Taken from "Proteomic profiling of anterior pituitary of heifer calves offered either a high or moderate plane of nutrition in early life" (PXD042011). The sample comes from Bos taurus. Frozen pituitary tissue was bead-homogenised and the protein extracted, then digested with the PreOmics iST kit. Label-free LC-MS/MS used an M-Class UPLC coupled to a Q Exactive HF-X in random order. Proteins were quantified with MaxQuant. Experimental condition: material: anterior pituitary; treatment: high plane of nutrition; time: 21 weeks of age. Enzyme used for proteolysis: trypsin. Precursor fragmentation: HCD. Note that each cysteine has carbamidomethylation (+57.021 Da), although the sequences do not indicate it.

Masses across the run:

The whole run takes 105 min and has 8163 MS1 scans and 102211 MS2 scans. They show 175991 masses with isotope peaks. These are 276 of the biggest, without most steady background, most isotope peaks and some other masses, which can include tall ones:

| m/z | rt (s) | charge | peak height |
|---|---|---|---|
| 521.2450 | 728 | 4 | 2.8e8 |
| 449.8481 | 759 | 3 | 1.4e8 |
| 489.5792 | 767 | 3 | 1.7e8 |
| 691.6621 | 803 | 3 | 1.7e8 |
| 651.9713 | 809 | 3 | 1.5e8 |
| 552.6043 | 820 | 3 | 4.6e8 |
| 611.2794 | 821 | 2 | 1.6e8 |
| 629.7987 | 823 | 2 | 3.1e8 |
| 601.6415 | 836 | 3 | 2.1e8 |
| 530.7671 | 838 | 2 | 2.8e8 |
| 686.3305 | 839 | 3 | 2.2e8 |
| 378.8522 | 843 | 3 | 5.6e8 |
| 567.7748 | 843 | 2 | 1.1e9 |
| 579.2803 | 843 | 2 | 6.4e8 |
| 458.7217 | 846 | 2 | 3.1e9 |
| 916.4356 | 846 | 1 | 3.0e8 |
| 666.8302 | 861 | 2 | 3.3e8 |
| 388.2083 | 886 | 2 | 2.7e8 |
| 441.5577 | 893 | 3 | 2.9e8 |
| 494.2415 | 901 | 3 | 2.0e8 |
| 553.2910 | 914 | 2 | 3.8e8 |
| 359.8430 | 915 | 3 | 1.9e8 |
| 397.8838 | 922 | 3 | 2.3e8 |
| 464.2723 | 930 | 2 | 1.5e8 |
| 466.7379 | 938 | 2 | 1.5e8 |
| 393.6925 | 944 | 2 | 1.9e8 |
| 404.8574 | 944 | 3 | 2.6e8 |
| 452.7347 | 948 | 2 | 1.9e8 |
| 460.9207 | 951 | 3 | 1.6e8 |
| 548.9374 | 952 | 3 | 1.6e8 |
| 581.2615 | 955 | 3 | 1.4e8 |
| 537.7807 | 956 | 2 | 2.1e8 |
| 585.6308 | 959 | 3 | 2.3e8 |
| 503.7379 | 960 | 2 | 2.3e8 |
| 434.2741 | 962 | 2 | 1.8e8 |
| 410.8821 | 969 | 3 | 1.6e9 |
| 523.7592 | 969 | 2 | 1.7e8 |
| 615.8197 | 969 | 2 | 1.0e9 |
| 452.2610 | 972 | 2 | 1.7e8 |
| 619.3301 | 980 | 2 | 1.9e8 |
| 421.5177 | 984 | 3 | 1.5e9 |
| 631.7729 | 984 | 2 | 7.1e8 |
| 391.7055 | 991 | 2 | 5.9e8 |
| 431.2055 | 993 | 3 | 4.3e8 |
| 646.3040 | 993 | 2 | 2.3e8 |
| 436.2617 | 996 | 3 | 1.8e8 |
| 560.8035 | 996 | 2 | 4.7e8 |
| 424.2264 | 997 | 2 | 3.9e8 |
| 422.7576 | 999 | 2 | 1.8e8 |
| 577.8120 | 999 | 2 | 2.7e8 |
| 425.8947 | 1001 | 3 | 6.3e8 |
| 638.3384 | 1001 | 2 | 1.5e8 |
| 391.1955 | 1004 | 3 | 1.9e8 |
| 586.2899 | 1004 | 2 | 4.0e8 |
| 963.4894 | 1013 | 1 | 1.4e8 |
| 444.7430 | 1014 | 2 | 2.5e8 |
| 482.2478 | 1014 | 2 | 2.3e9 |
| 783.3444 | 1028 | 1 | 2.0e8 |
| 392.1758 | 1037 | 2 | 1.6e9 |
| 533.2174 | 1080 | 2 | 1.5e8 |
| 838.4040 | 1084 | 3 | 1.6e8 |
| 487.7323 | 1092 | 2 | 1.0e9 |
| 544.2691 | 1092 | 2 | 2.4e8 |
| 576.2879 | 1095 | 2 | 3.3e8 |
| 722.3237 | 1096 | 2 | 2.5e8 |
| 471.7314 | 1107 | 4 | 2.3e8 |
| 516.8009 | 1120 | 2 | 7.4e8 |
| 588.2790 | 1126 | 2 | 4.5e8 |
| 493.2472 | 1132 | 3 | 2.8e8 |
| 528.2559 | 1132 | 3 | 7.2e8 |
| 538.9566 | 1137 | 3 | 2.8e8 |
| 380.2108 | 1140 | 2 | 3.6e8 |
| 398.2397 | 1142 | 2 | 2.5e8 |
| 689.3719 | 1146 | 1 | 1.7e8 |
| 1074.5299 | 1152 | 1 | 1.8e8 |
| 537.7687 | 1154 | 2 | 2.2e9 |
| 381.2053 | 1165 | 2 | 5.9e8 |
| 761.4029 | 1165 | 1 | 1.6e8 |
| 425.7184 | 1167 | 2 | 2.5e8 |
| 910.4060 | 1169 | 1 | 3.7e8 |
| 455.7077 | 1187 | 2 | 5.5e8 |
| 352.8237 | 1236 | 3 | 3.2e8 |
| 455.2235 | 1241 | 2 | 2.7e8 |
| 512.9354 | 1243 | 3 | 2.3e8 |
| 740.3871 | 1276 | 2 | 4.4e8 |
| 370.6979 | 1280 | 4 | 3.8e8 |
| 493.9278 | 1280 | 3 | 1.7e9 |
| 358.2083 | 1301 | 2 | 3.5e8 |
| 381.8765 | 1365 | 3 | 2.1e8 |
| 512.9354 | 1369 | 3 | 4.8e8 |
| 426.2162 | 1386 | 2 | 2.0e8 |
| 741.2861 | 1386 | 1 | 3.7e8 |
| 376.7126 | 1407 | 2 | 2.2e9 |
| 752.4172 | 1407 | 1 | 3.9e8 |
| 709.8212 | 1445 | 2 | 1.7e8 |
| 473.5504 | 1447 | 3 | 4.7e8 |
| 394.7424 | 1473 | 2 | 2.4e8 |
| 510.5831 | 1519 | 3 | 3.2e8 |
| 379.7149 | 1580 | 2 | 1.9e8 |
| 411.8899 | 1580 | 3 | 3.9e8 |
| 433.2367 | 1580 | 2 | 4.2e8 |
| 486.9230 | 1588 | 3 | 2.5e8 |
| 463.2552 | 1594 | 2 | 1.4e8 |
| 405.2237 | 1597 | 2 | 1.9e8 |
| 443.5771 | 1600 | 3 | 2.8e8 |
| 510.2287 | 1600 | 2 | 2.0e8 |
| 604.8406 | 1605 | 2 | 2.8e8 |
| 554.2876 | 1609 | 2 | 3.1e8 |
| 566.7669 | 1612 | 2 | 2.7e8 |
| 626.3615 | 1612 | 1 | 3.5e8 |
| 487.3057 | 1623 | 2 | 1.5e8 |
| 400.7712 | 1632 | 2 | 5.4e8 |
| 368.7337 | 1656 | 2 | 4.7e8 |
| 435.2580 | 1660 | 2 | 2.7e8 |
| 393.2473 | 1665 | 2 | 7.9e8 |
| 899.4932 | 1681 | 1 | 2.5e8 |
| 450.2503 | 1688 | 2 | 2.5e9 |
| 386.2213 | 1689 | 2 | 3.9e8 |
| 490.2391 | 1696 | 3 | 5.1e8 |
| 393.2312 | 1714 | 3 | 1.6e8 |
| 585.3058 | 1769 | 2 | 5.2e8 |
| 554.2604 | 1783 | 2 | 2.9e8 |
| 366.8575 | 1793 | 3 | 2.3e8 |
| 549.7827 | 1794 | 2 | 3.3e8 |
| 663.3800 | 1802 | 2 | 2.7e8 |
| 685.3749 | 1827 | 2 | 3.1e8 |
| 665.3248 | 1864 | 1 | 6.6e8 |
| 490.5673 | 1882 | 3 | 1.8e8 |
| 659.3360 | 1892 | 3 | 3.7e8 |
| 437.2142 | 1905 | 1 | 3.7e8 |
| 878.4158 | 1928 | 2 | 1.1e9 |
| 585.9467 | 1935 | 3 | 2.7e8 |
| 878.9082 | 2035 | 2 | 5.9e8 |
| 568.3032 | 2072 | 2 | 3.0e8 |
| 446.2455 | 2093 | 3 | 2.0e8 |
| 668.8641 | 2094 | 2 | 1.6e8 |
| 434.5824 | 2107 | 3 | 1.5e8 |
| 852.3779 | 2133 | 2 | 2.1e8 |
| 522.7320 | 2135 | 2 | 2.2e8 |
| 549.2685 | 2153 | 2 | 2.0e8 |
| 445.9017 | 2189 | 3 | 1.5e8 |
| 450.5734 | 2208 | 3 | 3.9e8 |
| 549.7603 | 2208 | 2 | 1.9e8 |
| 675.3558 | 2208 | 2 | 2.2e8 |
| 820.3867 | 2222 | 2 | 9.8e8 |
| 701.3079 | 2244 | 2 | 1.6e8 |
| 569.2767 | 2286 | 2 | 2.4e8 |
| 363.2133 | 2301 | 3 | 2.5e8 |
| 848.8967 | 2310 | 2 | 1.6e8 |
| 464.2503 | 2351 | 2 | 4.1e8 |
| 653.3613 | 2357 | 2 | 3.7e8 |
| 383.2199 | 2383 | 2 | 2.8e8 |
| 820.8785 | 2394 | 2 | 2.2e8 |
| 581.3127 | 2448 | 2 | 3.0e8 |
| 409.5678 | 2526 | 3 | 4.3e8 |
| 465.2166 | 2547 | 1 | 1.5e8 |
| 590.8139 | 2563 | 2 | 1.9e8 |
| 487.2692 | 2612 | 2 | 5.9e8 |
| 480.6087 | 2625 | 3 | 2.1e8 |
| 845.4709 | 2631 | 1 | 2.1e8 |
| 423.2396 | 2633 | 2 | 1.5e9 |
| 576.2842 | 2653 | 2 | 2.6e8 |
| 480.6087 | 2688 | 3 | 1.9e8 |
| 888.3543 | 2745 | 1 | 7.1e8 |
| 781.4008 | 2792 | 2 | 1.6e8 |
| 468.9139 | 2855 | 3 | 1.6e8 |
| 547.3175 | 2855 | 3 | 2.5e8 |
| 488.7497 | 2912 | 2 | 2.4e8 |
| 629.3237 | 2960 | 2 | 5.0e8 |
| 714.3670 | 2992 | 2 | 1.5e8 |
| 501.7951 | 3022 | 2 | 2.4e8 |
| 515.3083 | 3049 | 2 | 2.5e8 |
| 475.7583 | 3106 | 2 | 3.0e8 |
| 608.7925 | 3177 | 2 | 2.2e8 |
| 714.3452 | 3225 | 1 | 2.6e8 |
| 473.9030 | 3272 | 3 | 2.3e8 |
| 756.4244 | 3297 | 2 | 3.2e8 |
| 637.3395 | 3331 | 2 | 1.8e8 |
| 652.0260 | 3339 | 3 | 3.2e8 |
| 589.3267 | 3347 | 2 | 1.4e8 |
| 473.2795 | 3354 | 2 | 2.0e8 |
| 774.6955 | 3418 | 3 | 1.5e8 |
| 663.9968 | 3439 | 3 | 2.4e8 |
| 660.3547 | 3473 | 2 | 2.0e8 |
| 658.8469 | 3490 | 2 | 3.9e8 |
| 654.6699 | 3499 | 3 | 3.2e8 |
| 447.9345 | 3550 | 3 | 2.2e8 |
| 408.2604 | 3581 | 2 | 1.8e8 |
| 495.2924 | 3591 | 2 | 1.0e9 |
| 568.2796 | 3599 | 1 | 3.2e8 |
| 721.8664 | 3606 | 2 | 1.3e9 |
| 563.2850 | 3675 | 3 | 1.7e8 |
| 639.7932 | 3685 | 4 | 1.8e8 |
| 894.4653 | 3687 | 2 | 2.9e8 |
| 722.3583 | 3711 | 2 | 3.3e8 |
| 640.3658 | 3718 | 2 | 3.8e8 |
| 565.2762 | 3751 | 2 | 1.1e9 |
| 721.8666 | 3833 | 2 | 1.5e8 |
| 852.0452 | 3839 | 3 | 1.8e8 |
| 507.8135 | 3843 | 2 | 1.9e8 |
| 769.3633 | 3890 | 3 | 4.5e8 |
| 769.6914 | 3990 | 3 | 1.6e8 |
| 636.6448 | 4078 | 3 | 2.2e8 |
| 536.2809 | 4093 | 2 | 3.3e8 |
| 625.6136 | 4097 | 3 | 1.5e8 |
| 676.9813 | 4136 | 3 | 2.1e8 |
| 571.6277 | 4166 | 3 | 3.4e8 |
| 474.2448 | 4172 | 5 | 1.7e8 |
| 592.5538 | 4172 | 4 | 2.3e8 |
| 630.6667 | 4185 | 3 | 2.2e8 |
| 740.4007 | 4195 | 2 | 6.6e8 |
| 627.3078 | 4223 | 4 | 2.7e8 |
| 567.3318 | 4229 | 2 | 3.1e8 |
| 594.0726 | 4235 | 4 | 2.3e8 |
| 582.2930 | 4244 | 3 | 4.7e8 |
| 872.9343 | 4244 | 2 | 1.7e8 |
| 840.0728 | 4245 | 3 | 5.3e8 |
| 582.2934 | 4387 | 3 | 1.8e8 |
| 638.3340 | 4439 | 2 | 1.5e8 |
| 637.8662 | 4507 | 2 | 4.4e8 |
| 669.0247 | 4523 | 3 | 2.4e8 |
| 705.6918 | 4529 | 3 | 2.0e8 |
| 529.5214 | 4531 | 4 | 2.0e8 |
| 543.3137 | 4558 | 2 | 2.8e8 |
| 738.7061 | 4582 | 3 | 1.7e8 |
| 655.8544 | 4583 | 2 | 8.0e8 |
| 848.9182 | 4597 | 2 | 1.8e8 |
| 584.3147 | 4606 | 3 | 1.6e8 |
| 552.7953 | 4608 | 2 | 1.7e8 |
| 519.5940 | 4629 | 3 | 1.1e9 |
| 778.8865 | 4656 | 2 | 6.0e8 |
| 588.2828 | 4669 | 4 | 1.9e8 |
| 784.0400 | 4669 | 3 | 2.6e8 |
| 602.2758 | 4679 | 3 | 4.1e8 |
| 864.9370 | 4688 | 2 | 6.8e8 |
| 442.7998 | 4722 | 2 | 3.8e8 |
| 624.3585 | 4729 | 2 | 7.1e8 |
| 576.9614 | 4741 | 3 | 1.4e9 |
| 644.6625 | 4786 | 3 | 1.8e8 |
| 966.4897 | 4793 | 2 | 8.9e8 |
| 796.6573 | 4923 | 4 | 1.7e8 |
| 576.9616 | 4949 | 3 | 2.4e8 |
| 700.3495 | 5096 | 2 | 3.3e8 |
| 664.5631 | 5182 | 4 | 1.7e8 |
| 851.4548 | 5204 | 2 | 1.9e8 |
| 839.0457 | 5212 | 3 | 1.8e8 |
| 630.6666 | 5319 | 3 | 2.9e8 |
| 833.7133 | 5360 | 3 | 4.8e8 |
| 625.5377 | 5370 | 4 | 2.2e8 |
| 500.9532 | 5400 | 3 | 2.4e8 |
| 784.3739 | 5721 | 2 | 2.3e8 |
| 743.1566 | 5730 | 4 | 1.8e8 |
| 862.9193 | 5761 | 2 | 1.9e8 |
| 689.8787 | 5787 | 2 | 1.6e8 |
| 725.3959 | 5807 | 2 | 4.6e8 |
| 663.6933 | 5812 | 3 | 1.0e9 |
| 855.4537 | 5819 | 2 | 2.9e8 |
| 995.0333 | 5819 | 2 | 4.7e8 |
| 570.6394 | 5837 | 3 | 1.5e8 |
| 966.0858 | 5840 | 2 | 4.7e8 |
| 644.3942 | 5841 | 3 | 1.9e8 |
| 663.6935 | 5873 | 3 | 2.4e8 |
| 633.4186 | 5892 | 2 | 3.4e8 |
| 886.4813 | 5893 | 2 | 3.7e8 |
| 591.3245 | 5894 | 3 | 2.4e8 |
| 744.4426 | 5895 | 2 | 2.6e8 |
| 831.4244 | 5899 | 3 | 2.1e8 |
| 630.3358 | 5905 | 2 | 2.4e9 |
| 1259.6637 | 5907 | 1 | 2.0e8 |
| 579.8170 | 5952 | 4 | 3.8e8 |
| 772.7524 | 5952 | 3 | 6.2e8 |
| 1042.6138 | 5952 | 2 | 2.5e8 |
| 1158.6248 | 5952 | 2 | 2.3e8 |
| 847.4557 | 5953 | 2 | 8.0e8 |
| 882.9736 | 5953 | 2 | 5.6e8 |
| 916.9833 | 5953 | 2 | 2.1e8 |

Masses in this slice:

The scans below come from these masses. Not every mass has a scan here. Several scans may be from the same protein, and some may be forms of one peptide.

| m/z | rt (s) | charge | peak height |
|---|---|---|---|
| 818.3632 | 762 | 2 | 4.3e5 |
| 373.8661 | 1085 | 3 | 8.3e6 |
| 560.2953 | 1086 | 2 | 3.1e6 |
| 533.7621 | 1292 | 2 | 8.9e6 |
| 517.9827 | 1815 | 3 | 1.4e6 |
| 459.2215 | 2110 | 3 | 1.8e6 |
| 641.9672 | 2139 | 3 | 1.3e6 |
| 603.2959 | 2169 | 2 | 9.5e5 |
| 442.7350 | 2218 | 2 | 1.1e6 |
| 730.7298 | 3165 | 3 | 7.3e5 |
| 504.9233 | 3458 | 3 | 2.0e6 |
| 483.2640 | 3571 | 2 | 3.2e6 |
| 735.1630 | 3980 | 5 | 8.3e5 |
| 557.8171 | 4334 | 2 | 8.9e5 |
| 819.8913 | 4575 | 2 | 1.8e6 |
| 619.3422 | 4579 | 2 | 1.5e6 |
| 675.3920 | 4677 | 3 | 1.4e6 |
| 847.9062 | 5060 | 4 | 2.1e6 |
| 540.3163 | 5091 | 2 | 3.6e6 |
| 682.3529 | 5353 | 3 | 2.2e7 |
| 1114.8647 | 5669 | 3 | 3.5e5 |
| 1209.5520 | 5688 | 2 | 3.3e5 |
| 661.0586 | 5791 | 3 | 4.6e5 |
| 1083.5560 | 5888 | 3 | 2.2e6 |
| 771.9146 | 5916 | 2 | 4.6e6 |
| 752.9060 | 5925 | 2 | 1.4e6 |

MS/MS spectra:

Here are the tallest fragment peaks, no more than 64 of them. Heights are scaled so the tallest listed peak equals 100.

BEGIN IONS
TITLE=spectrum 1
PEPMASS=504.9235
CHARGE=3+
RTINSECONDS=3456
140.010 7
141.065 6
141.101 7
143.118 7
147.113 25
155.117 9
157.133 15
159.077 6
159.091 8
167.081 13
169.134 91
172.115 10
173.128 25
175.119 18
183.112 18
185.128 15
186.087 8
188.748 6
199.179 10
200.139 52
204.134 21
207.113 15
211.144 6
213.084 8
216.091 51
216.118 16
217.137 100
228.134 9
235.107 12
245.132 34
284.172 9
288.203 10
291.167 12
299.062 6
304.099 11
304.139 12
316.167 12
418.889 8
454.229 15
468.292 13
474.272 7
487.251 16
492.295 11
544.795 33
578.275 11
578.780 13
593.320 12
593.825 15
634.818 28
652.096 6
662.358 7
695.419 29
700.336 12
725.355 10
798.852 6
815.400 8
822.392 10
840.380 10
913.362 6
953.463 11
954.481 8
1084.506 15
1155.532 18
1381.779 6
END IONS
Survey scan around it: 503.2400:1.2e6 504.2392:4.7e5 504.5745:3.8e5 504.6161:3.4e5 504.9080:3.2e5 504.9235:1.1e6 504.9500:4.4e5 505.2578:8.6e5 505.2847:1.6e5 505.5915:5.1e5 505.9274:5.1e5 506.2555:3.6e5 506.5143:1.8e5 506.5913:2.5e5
Match: IMIAMLDRDYSGK - 0.99
From: Grancalcin (GCA, F1N7I6)
Assigned peaks: y1+ = 147.11, y2+ = 204.13, y3+ = 291.17, y4+ = 454.23, y6+ = 725.36, y7+ = 840.38, y8+ = 953.46, y9+ = 1084.51, y10+ = 1155.53, y10++ = 578.28, y11++ = 634.82, y12++ = 700.34, b2+ = 245.13, a2+ = 217.14, MIA internal = 316.17, y10++ M+1 = 578.78

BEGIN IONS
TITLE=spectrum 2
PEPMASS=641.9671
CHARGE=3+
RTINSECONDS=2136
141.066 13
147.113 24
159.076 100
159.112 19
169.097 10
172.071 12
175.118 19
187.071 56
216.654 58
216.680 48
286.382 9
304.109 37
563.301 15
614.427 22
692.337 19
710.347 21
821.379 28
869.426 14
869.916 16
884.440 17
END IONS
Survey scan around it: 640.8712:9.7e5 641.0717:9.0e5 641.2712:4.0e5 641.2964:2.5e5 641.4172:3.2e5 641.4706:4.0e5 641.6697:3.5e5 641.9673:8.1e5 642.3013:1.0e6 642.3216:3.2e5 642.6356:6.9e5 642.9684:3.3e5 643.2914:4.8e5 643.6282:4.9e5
Match: DAGNFDQNKLEEEMRK - 0.90
From: Probable ATP-dependent RNA helicase DDX46 (DDX46, A0A3Q1MR43)
Assigned peaks: y1+ = 147.11, y4+ = 563.30, y5+ = 692.34, y6+ = 821.38, y11++ = 710.35, y14++ = 869.43, b2+ = 187.07, a2+ = 159.08, GN internal = 172.07

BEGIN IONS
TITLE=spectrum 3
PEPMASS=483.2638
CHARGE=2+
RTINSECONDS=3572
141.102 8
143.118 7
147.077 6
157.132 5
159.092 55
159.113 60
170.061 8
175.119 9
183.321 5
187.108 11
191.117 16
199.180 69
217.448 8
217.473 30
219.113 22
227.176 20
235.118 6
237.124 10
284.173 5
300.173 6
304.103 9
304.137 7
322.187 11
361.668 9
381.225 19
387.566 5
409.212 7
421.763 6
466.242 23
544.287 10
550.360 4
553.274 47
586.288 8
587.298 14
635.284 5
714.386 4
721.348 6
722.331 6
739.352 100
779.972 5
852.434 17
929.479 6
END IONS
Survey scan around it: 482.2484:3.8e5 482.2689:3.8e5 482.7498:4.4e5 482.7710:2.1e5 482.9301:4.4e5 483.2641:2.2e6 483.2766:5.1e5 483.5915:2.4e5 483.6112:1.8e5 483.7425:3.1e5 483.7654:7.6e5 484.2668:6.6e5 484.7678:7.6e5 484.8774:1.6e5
Match: ILWSGFSR - 0.99
From: Extracellular calcium-sensing receptor (CASR, P35384)
Assigned peaks: y1+ = 175.12, y3+ = 409.21, y4+ = 466.24, y5+ = 553.27, y6+ = 739.35, y7+ = 852.43, b2+ = 227.18, y6-H2O+ = 721.35, y6-NH3+ = 722.33, y6-NH3++ = 361.67, a2+ = 199.18, LW internal = 300.17, Imm-W = 159.09

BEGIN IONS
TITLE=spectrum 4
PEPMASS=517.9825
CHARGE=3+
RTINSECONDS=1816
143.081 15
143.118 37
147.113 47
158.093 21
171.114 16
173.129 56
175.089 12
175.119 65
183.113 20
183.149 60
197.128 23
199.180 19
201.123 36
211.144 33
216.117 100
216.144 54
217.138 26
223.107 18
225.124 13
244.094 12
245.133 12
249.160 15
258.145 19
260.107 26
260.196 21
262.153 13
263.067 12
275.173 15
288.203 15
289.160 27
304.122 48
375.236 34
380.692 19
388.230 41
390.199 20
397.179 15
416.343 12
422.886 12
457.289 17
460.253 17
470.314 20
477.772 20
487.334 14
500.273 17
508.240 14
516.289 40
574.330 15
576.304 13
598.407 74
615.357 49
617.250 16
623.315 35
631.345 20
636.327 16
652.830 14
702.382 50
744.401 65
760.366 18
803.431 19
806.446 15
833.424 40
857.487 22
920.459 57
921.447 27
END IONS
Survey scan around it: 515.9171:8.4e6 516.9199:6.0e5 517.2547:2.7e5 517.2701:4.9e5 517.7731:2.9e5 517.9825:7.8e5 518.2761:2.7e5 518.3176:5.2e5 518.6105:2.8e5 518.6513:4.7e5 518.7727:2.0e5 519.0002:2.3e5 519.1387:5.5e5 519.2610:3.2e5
Match: RILSKPIEVQVGGR - 0.99
From: Probable ATP-dependent RNA helicase DDX46 (DDX46, A0A3Q1MR43)
Assigned peaks: y1+ = 175.12, y3+ = 289.16, y4+ = 388.23, y5+ = 516.29, y6+ = 615.36, y7+ = 744.40, y8+ = 857.49, y9++ = 477.77, b4+ = 470.31, b5+ = 598.41, y1-NH3+ = 158.09
Likely co-fragmented peptide: ISMAQLNEK [z=2] - y1+ = 147.11, b2+ = 201.12, y3+ = 390.20, y5+ = 631.35, y6+ = 702.38, y7+ = 833.42

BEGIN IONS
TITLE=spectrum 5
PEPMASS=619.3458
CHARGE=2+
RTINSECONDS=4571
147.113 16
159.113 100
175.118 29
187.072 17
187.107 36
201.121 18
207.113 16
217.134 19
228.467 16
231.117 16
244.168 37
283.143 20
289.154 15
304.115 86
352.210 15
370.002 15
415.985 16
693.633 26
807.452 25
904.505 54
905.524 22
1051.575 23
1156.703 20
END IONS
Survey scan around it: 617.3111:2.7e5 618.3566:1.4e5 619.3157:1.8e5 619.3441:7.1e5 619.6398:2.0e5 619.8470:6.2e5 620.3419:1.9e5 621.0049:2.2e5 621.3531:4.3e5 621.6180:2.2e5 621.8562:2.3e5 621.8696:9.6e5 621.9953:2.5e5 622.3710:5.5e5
Match: SVFPYSISLPK - 0.99
From: Cytoplasmic dynein 2 heavy chain 1 (DYNC2H1, A0AAA9TWT4)
Assigned peaks: y1+ = 147.11, y2+ = 244.17, y7+ = 807.45, y8+ = 904.51, y9+ = 1051.58, b2+ = 187.11, a2+ = 159.11, SI internal = 201.12

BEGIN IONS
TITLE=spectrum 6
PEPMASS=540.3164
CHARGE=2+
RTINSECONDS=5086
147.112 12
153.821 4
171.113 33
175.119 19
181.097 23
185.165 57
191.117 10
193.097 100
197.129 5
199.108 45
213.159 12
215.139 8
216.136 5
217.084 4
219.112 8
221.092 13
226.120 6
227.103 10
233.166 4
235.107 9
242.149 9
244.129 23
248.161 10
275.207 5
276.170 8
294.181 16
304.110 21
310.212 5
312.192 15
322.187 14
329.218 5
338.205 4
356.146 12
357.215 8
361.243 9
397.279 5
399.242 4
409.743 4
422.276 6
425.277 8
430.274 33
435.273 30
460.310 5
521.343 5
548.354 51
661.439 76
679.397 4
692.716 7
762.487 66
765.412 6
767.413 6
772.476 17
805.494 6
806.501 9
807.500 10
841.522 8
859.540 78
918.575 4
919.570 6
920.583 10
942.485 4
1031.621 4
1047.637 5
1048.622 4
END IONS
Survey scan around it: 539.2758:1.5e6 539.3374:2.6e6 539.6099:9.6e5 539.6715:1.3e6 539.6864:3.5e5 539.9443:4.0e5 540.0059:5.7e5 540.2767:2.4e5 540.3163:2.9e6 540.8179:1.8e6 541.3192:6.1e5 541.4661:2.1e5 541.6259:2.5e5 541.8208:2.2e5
Match: GYPTLLLFR - 0.99
From: Thioredoxin domain-containing protein 5 (TXNDC5, A0A3Q1LUG9)
Assigned peaks: y1+ = 175.12, y2+ = 322.19, y3+ = 435.27, y4+ = 548.35, y5+ = 661.44, y6+ = 762.49, y7+ = 859.54, y7++ = 430.27, b2+ = 221.09, y7-H2O+ = 841.52, a2+ = 193.10, PT-CO internal = 171.11, PT-H2O internal = 181.10, TL-H2O internal = 197.13, PT internal = 199.11, TL internal = 215.14, PTL-H2O internal = 294.18, PTL internal = 312.19, PTLL internal = 425.28
Likely co-fragmented peptide: VISGVLQLGNIVFKK [z=3] - y1+ = 147.11, b2+ = 213.16, y2+ = 275.21, b4+ = 357.22, y3+ = 422.28, y4+ = 521.34, y7+ = 805.49, y8+ = 918.58

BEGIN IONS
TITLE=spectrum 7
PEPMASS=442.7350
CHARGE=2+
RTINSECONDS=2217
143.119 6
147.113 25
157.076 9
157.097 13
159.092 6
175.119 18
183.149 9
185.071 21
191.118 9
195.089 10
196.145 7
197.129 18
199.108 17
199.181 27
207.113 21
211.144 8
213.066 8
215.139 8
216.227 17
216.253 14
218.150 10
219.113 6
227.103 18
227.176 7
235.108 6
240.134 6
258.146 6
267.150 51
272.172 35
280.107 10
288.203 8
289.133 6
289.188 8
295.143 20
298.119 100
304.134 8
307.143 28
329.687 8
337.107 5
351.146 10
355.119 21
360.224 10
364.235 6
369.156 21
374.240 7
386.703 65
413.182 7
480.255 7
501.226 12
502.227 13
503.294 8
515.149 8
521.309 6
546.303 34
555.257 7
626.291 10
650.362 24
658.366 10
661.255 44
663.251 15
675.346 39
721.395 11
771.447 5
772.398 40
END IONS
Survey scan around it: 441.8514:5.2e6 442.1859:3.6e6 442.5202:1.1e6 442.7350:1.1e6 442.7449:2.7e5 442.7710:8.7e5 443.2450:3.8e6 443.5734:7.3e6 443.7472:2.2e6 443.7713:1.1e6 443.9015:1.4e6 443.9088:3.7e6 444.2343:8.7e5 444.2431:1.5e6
Match: YAFSQLR - 0.90
From: Cytoplasmic dynein 2 heavy chain 1 (DYNC2H1, A0AAA9TWT4)
Assigned peaks: y1+ = 175.12, y2+ = 288.20, y4+ = 503.29, y5+ = 650.36, y6+ = 721.40, b2+ = 235.11, a2+ = 207.11

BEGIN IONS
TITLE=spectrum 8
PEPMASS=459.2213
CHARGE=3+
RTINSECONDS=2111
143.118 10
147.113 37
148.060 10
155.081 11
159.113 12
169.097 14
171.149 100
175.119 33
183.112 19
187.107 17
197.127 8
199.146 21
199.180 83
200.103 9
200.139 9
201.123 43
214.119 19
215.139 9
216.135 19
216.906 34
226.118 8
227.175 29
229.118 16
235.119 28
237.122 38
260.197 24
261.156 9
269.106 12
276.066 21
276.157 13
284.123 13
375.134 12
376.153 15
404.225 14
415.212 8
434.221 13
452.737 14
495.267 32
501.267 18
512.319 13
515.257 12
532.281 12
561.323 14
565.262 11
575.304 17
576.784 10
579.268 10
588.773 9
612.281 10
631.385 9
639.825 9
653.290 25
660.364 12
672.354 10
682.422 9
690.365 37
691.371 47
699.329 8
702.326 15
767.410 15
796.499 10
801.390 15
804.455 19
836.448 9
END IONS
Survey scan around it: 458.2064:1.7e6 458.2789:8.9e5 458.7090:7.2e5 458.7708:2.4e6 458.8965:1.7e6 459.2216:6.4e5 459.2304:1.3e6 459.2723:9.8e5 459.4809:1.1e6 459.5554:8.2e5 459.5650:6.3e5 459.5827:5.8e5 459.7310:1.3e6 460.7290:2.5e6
Match: VCDPHMNVYLK - 0.90
From: Bis(5'-adenosyl)-triphosphatase ENPP4 (ENPP4, A2VDP5)
Assigned peaks: y1+ = 147.11, y2+ = 260.20, y6+ = 767.41, y7++ = 452.74, y8++ = 501.27, b3+ = 375.13

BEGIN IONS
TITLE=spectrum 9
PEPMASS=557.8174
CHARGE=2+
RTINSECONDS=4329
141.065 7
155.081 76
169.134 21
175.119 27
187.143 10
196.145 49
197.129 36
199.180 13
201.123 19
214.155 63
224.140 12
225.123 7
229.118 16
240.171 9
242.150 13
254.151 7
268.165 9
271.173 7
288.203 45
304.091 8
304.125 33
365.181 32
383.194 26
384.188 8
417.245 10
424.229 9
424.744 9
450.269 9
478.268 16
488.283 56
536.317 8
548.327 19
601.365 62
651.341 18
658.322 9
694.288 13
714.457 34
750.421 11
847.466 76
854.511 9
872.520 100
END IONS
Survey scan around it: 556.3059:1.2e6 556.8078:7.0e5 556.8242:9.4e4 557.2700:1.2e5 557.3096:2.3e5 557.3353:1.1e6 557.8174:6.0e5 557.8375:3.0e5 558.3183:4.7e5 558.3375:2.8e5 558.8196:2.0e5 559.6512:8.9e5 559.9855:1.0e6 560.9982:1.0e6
Match: GPLPVDTFLR - 0.99
From: Extracellular calcium-sensing receptor (CASR, P35384)
Assigned peaks: y1+ = 175.12, y2+ = 288.20, y4+ = 536.32, y5+ = 651.34, y6+ = 750.42, y7+ = 847.47, b2+ = 155.08, b3+ = 268.17, y2-NH3+ = 271.17, a3+ = 240.17

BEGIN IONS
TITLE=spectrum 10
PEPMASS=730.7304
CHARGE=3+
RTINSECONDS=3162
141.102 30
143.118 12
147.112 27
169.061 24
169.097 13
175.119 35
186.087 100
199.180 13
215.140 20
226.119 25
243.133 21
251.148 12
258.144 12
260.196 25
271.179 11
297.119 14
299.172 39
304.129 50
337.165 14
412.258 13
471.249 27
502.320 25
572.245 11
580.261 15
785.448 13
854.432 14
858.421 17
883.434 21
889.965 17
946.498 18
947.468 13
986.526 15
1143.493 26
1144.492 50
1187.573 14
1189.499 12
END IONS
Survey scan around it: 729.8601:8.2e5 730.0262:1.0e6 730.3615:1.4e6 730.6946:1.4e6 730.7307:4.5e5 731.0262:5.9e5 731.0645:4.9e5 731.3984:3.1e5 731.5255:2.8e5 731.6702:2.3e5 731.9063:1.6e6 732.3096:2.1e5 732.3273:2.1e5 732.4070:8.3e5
Match: GQLLALTIQHEKPDLEEQK - 0.90
From: Cytoplasmic dynein 2 heavy chain 1 (DYNC2H1, A0AAA9TWT4)
Assigned peaks: y1+ = 147.11, y7+ = 858.42, y8+ = 986.53, y15++ = 889.97, y16++ = 946.50, b2+ = 186.09, b3+ = 299.17, b4+ = 412.26, y2-NH3+ = 258.14, b2-NH3+ = 169.06, a3+ = 271.18

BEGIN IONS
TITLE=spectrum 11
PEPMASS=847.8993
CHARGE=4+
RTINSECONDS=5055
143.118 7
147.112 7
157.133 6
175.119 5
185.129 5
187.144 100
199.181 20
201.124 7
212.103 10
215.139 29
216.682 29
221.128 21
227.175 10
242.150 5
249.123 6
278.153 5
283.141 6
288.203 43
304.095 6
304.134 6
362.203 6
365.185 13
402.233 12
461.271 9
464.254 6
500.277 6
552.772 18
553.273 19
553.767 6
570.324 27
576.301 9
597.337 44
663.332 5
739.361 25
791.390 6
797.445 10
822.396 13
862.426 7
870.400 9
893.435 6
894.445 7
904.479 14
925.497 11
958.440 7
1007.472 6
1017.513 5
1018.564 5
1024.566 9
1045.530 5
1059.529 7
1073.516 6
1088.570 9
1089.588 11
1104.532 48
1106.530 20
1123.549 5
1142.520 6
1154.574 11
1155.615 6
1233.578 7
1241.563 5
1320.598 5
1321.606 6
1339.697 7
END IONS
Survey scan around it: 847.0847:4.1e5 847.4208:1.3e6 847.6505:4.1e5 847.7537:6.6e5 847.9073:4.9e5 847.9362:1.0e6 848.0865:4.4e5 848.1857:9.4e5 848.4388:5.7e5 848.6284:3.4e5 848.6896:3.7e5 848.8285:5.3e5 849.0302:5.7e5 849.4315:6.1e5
Match: TFPNHYSIVTGLYEESHGIVANSMYDVNTK isolated at M+2 - 0.40; alternatively TFPN[Deamidated]HYSIVTGLYEESHGIVANSMYDVNTK isolated at M+1 - 0.30; alternatively TFPNHYSIVTGLYEESHGIVAN[Deamidated]SMYDVNTK isolated at M+1 - 0.15
The 1 Da shift has two readings: isotope or deamidation.
From: Bis(5'-adenosyl)-triphosphatase ENPP4 (ENPP4, A2VDP5)
Assigned peaks, assuming the first: y1+ = 147.11, y3+ = 362.20, y4+ = 461.27, y5+ = 576.30, y6+ = 739.36, y7+ = 870.40, y10+ = 1142.52, b2+ = 249.12, b9+ = 1059.53, b19++ = 1073.52, a2+ = 221.13

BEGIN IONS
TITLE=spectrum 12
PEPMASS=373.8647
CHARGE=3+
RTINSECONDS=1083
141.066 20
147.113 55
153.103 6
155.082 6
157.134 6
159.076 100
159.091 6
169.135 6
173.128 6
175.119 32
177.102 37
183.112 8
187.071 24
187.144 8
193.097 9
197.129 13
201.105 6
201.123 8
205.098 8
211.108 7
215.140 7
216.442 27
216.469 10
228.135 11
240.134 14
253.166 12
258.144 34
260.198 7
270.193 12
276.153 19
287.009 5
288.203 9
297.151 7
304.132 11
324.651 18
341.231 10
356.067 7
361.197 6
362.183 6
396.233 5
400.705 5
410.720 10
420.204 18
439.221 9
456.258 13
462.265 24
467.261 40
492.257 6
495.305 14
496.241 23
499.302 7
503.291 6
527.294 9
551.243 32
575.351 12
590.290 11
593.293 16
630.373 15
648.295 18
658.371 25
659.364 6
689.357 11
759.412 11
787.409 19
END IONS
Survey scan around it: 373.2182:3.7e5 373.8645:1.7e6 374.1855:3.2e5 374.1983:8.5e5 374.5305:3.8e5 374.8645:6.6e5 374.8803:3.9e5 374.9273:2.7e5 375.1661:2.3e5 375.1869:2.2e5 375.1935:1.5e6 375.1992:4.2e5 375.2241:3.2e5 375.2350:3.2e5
Match: DALRAPGYEK - 0.99
From: Complement factor B (CFB, P81187)
Assigned peaks: y1+ = 147.11, y2+ = 276.15, y3+ = 439.22, y4+ = 496.24, y5+ = 593.29, y5++ = 297.15, y7++ = 410.72, y8++ = 467.26, b2+ = 187.07, b4+ = 456.26, b5+ = 527.29, y2-H2O+ = 258.14, y3-H2O++ = 211.11, a2+ = 159.08, a5+ = 499.30, ALR internal = 341.23

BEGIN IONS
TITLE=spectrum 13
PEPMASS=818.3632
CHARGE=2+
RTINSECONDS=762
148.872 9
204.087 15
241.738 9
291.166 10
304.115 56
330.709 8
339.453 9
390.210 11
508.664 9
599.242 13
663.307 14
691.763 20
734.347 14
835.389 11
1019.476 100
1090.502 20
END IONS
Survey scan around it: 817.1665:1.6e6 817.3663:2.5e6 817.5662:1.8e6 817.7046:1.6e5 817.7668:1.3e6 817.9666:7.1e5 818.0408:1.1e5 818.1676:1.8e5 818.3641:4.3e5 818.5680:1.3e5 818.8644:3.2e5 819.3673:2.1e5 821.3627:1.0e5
Match: SAENGSAPSTASADQSR - 0.90
From: E3 ubiquitin-protein ligase RNF126 (RNF126, Q0II22)
Assigned peaks: y3+ = 390.21, y6+ = 663.31, y7+ = 734.35, y8+ = 835.39, y10+ = 1019.48, y11+ = 1090.50, b7-H2O+ = 599.24

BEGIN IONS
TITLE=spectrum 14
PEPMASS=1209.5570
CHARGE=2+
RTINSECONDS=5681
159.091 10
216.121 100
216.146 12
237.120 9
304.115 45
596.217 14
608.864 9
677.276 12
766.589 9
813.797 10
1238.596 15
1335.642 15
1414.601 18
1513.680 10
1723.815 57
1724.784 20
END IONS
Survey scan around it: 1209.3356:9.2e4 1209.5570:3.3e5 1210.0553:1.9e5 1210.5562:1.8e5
Match: TYDTDVPLVLMNSFNTDEDTK - 0.60
From: UTP--glucose-1-phosphate uridylyltransferase (UGP2, Q07130), if the peptide is right
Assigned peaks: y12+ = 1414.60, y13+ = 1513.68, y15+ = 1723.82, b5+ = 596.22, b6-H2O+ = 677.28, a2+ = 237.12

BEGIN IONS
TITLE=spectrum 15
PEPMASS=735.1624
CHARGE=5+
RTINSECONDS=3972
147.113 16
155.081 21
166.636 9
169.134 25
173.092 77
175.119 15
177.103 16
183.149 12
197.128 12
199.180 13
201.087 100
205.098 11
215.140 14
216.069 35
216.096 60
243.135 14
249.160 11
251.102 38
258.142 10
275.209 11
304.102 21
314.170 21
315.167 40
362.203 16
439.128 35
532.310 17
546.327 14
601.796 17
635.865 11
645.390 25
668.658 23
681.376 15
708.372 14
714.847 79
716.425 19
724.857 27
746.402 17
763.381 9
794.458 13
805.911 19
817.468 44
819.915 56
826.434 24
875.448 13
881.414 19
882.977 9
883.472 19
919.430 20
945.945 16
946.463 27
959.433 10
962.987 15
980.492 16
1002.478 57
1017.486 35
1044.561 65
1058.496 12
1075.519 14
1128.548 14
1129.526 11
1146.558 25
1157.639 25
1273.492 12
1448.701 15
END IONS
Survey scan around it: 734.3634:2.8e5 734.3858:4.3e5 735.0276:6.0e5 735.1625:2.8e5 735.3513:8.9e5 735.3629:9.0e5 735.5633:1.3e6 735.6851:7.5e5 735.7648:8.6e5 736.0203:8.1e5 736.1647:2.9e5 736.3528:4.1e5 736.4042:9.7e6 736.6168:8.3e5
Match: GRPEPGRPEPEPEPLPVCTQPFSHYGQALCLR - 0.90
From: Aminopeptidase B (AP-B, A2T1U6)
Assigned peaks: y1+ = 175.12, y8+ = 980.49, y12+ = 1448.70, y12++ = 724.86, y15++ = 919.43, y17++ = 1017.49, b11++ = 601.80, b13++ = 714.85, b14++ = 763.38, b15++ = 819.92, b29+++ = 1075.52

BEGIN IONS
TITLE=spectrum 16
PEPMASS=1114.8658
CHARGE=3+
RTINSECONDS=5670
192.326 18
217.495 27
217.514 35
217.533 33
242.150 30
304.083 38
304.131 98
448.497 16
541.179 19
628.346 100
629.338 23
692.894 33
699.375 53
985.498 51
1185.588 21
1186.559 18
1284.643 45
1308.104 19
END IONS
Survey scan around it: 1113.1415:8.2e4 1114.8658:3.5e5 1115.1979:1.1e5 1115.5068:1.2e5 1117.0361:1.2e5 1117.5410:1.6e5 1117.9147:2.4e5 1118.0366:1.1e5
Match: EAGGDEIDWGDDATALQITVVEAGTQAPEGVAR isolated at M+1 - 0.60
From: CDK5 regulatory subunit associated protein 3 (CDK5RAP3, Q0VCV3), if the peptide is right
Assigned peaks: y6+ = 628.35, y7+ = 699.38, y10+ = 985.50, y12+ = 1185.59, y13+ = 1284.64, b6-H2O+ = 541.18, LQ internal = 242.15

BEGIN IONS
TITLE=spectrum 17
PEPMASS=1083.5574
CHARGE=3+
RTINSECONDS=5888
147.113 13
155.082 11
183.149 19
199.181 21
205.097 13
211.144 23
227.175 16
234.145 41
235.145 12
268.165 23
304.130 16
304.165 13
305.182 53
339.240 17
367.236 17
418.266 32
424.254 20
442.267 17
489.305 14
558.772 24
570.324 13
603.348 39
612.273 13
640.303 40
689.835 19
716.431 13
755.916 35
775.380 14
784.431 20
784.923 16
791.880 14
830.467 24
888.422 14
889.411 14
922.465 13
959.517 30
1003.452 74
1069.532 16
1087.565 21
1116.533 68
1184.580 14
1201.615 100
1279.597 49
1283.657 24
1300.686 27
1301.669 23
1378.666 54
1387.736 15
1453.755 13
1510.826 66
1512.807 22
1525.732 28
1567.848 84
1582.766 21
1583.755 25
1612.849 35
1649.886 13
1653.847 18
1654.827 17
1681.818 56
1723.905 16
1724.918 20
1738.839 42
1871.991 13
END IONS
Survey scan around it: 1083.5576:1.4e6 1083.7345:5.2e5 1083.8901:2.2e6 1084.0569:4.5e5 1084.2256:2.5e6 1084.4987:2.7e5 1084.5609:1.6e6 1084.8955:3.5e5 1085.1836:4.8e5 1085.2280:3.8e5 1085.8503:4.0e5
Match: NPREDYLDIYVFGVGPLVNQENINALASK - 0.99
From: Complement factor B (CFB, P81187)
Assigned peaks: y1+ = 147.11, y2+ = 234.15, y3+ = 305.18, y4+ = 418.27, y5+ = 489.31, y6+ = 603.35, y7+ = 716.43, y8+ = 830.47, y9+ = 959.52, y10+ = 1087.57, y11+ = 1201.62, y12+ = 1300.69, y14+ = 1510.83, y14++ = 755.92, y15+ = 1567.85, y15++ = 784.43, b5+ = 612.27, b7+ = 888.42, b8+ = 1003.45, b9+ = 1116.53, b9++ = 558.77, b10+ = 1279.60, b10++ = 640.30, b11+ = 1378.67, b11++ = 689.84, b12+ = 1525.73, b13+ = 1582.77, b13++ = 791.88, b14+ = 1681.82, b15+ = 1738.84, y11-NH3+ = 1184.58, y12-NH3+ = 1283.66, y16-NH3+ = 1649.89, GP internal = 155.08, PL-CO internal = 183.15, FG internal = 205.10, PL internal = 211.14, GPL internal = 268.17, VFG internal = 304.17, VGPL internal = 367.24, PLVN internal = 424.25

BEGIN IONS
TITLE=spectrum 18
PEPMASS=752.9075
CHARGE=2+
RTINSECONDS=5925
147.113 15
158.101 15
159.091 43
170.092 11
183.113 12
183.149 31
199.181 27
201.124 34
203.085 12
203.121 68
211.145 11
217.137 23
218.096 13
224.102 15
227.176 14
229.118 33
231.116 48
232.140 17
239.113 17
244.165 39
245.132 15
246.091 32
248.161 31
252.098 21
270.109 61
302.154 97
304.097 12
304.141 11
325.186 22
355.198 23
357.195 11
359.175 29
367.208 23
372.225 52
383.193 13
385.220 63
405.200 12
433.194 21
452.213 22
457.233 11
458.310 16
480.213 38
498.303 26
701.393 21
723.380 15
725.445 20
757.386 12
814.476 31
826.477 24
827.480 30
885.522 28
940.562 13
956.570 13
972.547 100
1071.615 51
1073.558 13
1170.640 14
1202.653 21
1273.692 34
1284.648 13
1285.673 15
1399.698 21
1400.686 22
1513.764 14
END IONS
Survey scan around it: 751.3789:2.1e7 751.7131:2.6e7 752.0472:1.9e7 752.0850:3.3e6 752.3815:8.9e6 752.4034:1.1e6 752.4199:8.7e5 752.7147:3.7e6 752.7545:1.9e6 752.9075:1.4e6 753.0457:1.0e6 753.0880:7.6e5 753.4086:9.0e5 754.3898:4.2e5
Match: MVAMVSALQDLIGR isolated at M+1 - 0.99
From: CDK5 regulatory subunit associated protein 3 (CDK5RAP3, Q0VCV3)
Assigned peaks: y2+ = 232.14, y4+ = 458.31, y6+ = 701.39, y7+ = 814.48, y8+ = 885.52, y9+ = 972.55, y10+ = 1071.62, y11+ = 1202.65, y12+ = 1273.69, b2+ = 231.12, b3+ = 302.15, b4+ = 433.19, a2+ = 203.12, a4+ = 405.20

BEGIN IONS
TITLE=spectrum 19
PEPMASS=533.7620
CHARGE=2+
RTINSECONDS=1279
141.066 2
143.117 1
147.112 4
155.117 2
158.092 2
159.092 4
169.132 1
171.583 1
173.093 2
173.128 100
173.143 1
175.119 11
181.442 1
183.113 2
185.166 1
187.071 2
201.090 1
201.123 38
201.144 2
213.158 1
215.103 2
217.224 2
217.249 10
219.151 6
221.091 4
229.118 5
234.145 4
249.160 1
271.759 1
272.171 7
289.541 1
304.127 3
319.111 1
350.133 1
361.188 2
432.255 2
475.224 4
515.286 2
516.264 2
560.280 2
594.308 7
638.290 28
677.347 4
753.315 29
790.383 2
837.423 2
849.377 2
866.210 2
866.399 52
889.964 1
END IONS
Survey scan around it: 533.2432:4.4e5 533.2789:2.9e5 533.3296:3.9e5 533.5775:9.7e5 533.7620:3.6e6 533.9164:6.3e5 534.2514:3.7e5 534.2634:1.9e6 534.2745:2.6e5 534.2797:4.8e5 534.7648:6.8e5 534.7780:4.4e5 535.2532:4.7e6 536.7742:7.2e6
Match: TVIDYNGER - 0.99
From: Protein disulfide-isomerase (P4HB, P05307)
Assigned peaks: y1+ = 175.12, y4+ = 475.22, y5+ = 638.29, y6+ = 753.32, y7+ = 866.40, b2+ = 201.12, y1-NH3+ = 158.09, y7-NH3+ = 849.38, b2-H2O+ = 183.11, a2+ = 173.13, VI-CO internal = 185.17, GE internal = 187.07, VI internal = 213.16, ID internal = 229.12

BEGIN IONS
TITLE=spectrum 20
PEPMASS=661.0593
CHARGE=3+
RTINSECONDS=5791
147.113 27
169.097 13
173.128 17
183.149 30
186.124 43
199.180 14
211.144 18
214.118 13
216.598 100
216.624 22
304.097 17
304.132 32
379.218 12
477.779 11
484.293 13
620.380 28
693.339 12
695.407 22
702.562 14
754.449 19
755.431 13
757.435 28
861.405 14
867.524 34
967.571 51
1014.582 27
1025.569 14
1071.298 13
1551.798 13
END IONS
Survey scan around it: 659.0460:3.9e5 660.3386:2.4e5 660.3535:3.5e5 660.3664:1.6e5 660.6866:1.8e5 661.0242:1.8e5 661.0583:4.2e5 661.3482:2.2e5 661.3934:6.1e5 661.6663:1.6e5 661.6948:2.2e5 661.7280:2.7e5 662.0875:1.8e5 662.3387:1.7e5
Match: KGDIILGGLFPIHFGVAVK - 0.90
From: Extracellular calcium-sensing receptor (CASR, P35384)
Assigned peaks: y1+ = 147.11, y6+ = 620.38, y7+ = 757.44, y7++ = 379.22, y9+ = 967.57, y9++ = 484.29, b2+ = 186.12, b8+ = 754.45, b9+ = 867.52, b10+ = 1014.58, b2-NH3+ = 169.10, PI-CO internal = 183.15, PI internal = 211.14

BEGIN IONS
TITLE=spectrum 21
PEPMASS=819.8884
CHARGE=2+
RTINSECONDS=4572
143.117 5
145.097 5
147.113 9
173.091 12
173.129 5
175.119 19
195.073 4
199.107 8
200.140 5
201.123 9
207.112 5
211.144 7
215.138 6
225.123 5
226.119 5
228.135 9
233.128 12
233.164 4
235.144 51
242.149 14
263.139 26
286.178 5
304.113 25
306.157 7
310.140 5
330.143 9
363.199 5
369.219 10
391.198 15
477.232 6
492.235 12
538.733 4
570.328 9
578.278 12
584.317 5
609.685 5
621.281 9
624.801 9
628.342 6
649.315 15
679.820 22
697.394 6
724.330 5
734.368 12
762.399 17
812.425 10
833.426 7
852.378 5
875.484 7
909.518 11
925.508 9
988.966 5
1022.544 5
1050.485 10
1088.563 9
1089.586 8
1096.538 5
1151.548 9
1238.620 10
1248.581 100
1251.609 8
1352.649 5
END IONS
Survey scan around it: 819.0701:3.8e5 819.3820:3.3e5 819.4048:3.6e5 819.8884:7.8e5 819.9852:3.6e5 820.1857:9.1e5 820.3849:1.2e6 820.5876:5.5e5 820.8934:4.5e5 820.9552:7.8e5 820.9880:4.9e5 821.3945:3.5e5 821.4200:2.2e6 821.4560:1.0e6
Match: YVQPTGCVLEWMR - 0.99
From: Putative phospholipase B-like 2 (PLBD2, Q2KIY5)
Assigned peaks: y1+ = 175.12, y2+ = 306.16, y3+ = 492.24, y4+ = 621.28, y5+ = 734.37, y6+ = 833.43, y8+ = 1050.49, y9+ = 1151.55, y10+ = 1248.58, y10++ = 624.80, b2+ = 263.14, b3+ = 391.20, y11-H2O++ = 679.82, a2+ = 235.14, a3+ = 363.20, PT internal = 199.11, VQ-CO internal = 200.14, QP internal = 226.12, VQ internal = 228.14
Likely co-fragmented peptide: TALTYYLDITNPPR [z=2] - b2+ = 173.09, b3+ = 286.18, y5+ = 584.32, y6+ = 697.39, y7+ = 812.43, y8+ = 925.51

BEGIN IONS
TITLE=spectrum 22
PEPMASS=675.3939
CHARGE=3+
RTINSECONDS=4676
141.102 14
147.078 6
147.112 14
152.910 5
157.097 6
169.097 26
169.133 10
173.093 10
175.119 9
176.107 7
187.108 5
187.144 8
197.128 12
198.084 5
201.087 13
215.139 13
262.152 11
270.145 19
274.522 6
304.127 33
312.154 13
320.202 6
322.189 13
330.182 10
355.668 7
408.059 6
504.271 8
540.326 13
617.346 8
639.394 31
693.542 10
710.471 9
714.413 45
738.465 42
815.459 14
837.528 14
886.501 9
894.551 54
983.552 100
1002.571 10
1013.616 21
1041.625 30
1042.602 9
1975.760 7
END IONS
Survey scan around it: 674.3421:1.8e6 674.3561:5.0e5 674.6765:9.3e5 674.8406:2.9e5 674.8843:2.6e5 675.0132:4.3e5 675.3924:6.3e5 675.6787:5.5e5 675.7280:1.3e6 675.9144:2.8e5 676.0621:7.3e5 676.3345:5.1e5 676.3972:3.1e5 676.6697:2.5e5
Match: RNIGVVVVGFPATPIIESR - 0.99
From: serine C-palmitoyltransferase (SPTLC2, A5PKM3)
Assigned peaks: y1+ = 175.12, y2+ = 262.15, y4+ = 504.27, y6+ = 714.41, y7+ = 815.46, y8+ = 886.50, y9+ = 983.55, b5+ = 540.33, b6+ = 639.39, b6++ = 320.20, b7+ = 738.47, b8+ = 837.53, b9+ = 894.55, b10+ = 1041.63, a7+ = 710.47, PA-CO internal = 141.10, GV internal = 157.10, PA internal = 169.10, AT internal = 173.09, PAT internal = 270.15

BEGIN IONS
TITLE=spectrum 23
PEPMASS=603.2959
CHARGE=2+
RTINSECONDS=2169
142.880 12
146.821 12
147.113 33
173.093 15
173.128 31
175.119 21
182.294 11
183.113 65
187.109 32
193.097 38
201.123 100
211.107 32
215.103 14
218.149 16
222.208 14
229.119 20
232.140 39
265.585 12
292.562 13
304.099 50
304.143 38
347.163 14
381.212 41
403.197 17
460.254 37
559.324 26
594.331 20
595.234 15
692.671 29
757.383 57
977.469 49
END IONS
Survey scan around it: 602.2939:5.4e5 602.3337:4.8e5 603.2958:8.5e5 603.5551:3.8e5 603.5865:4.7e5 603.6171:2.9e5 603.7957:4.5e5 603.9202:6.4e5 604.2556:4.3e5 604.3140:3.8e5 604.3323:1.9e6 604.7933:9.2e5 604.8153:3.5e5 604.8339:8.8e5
Match: EVGYYNVYAK - 0.99
From: Extracellular calcium-sensing receptor (CASR, P35384)
Assigned peaks: y1+ = 147.11, y2+ = 218.15, y3+ = 381.21, y5+ = 594.33, y6+ = 757.38, y8+ = 977.47, b2+ = 229.12, b2-H2O+ = 211.11, a2+ = 201.12

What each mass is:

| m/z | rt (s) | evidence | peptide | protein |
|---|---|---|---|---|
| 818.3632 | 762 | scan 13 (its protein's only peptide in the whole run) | SAENGSAPSTASADQSR | RNF126 (rests on one peptide) |
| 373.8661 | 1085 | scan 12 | DALRAPGYEK | CFB |
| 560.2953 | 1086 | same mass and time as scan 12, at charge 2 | DALRAPGYEK | CFB |
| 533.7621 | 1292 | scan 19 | TVIDYNGER | P4HB |
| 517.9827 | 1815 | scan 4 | RILSKPIEVQVGGR | DDX46 |
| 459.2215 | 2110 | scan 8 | VCDPHMNVYLK | ENPP4 |
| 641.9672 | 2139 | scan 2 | DAGNFDQNKLEEEMRK | DDX46 |
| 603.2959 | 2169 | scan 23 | EVGYYNVYAK | CASR |
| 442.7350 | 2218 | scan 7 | YAFSQLR | DYNC2H1 |
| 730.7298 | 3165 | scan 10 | GQLLALTIQHEKPDLEEQK | DYNC2H1 |
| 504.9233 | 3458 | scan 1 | IMIAMLDRDYSGK | GCA |
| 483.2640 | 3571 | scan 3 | ILWSGFSR | CASR |
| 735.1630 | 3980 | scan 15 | GRPEPGRPEPEPEPLPVCTQPFSHYGQALCLR | AP-B |
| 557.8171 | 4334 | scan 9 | GPLPVDTFLR | CASR |
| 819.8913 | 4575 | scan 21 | YVQPTGCVLEWMR | PLBD2 |
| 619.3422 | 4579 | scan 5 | SVFPYSISLPK | DYNC2H1 |
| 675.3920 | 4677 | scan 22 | RNIGVVVVGFPATPIIESR | SPTLC2 |
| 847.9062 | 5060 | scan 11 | TFPNHYSIVTGLYEESHGIVANSMYDVNTK isolated at M+2 (uncertain) | ENPP4 |
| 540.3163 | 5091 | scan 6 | GYPTLLLFR | TXNDC5 |
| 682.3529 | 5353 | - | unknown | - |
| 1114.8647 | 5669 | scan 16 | EAGGDEIDWGDDATALQITVVEAGTQAPEGVAR isolated at M+1 (uncertain) | CDK5RAP3, if the peptide is right |
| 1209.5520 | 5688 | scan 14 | TYDTDVPLVLMNSFNTDEDTK (uncertain) | UGP2, if the peptide is right |
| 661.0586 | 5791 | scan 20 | KGDIILGGLFPIHFGVAVK | CASR |
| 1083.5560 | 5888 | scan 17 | NPREDYLDIYVFGVGPLVNQENINALASK | CFB |
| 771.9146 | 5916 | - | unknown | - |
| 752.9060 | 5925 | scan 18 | MVAMVSALQDLIGR isolated at M+1 | CDK5RAP3 |

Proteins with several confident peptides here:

- Scans 2 and 4: 2 peptides of Probable ATP-dependent RNA helicase DDX46 (DDX46, A0A3Q1MR43). These scans cover residues 206-221 and 632-645 of its 1090 residues.
- Scans 3, 9, 20 and 23: 4 peptides of Extracellular calcium-sensing receptor (CASR, P35384). These scans cover residues 30-48, 367-376, 508-517 and 529-536 of its 1085 residues.
- Scans 5, 7 and 10: 3 peptides of Cytoplasmic dynein 2 heavy chain 1 (DYNC2H1, A0AAA9TWT4). These scans cover residues 2303-2309, 3408-3426 and 3970-3980 of its 4314 residues.
- Scans 8 and 11: 2 peptides of Bis(5'-adenosyl)-triphosphatase ENPP4 (ENPP4, A2VDP5). These scans cover residues 70-99 and 286-296 of its 453 residues.
- Scans 12 and 17: 2 peptides of Complement factor B (CFB, P81187). These scans cover residues 417-445 and 659-668 of its 761 residues.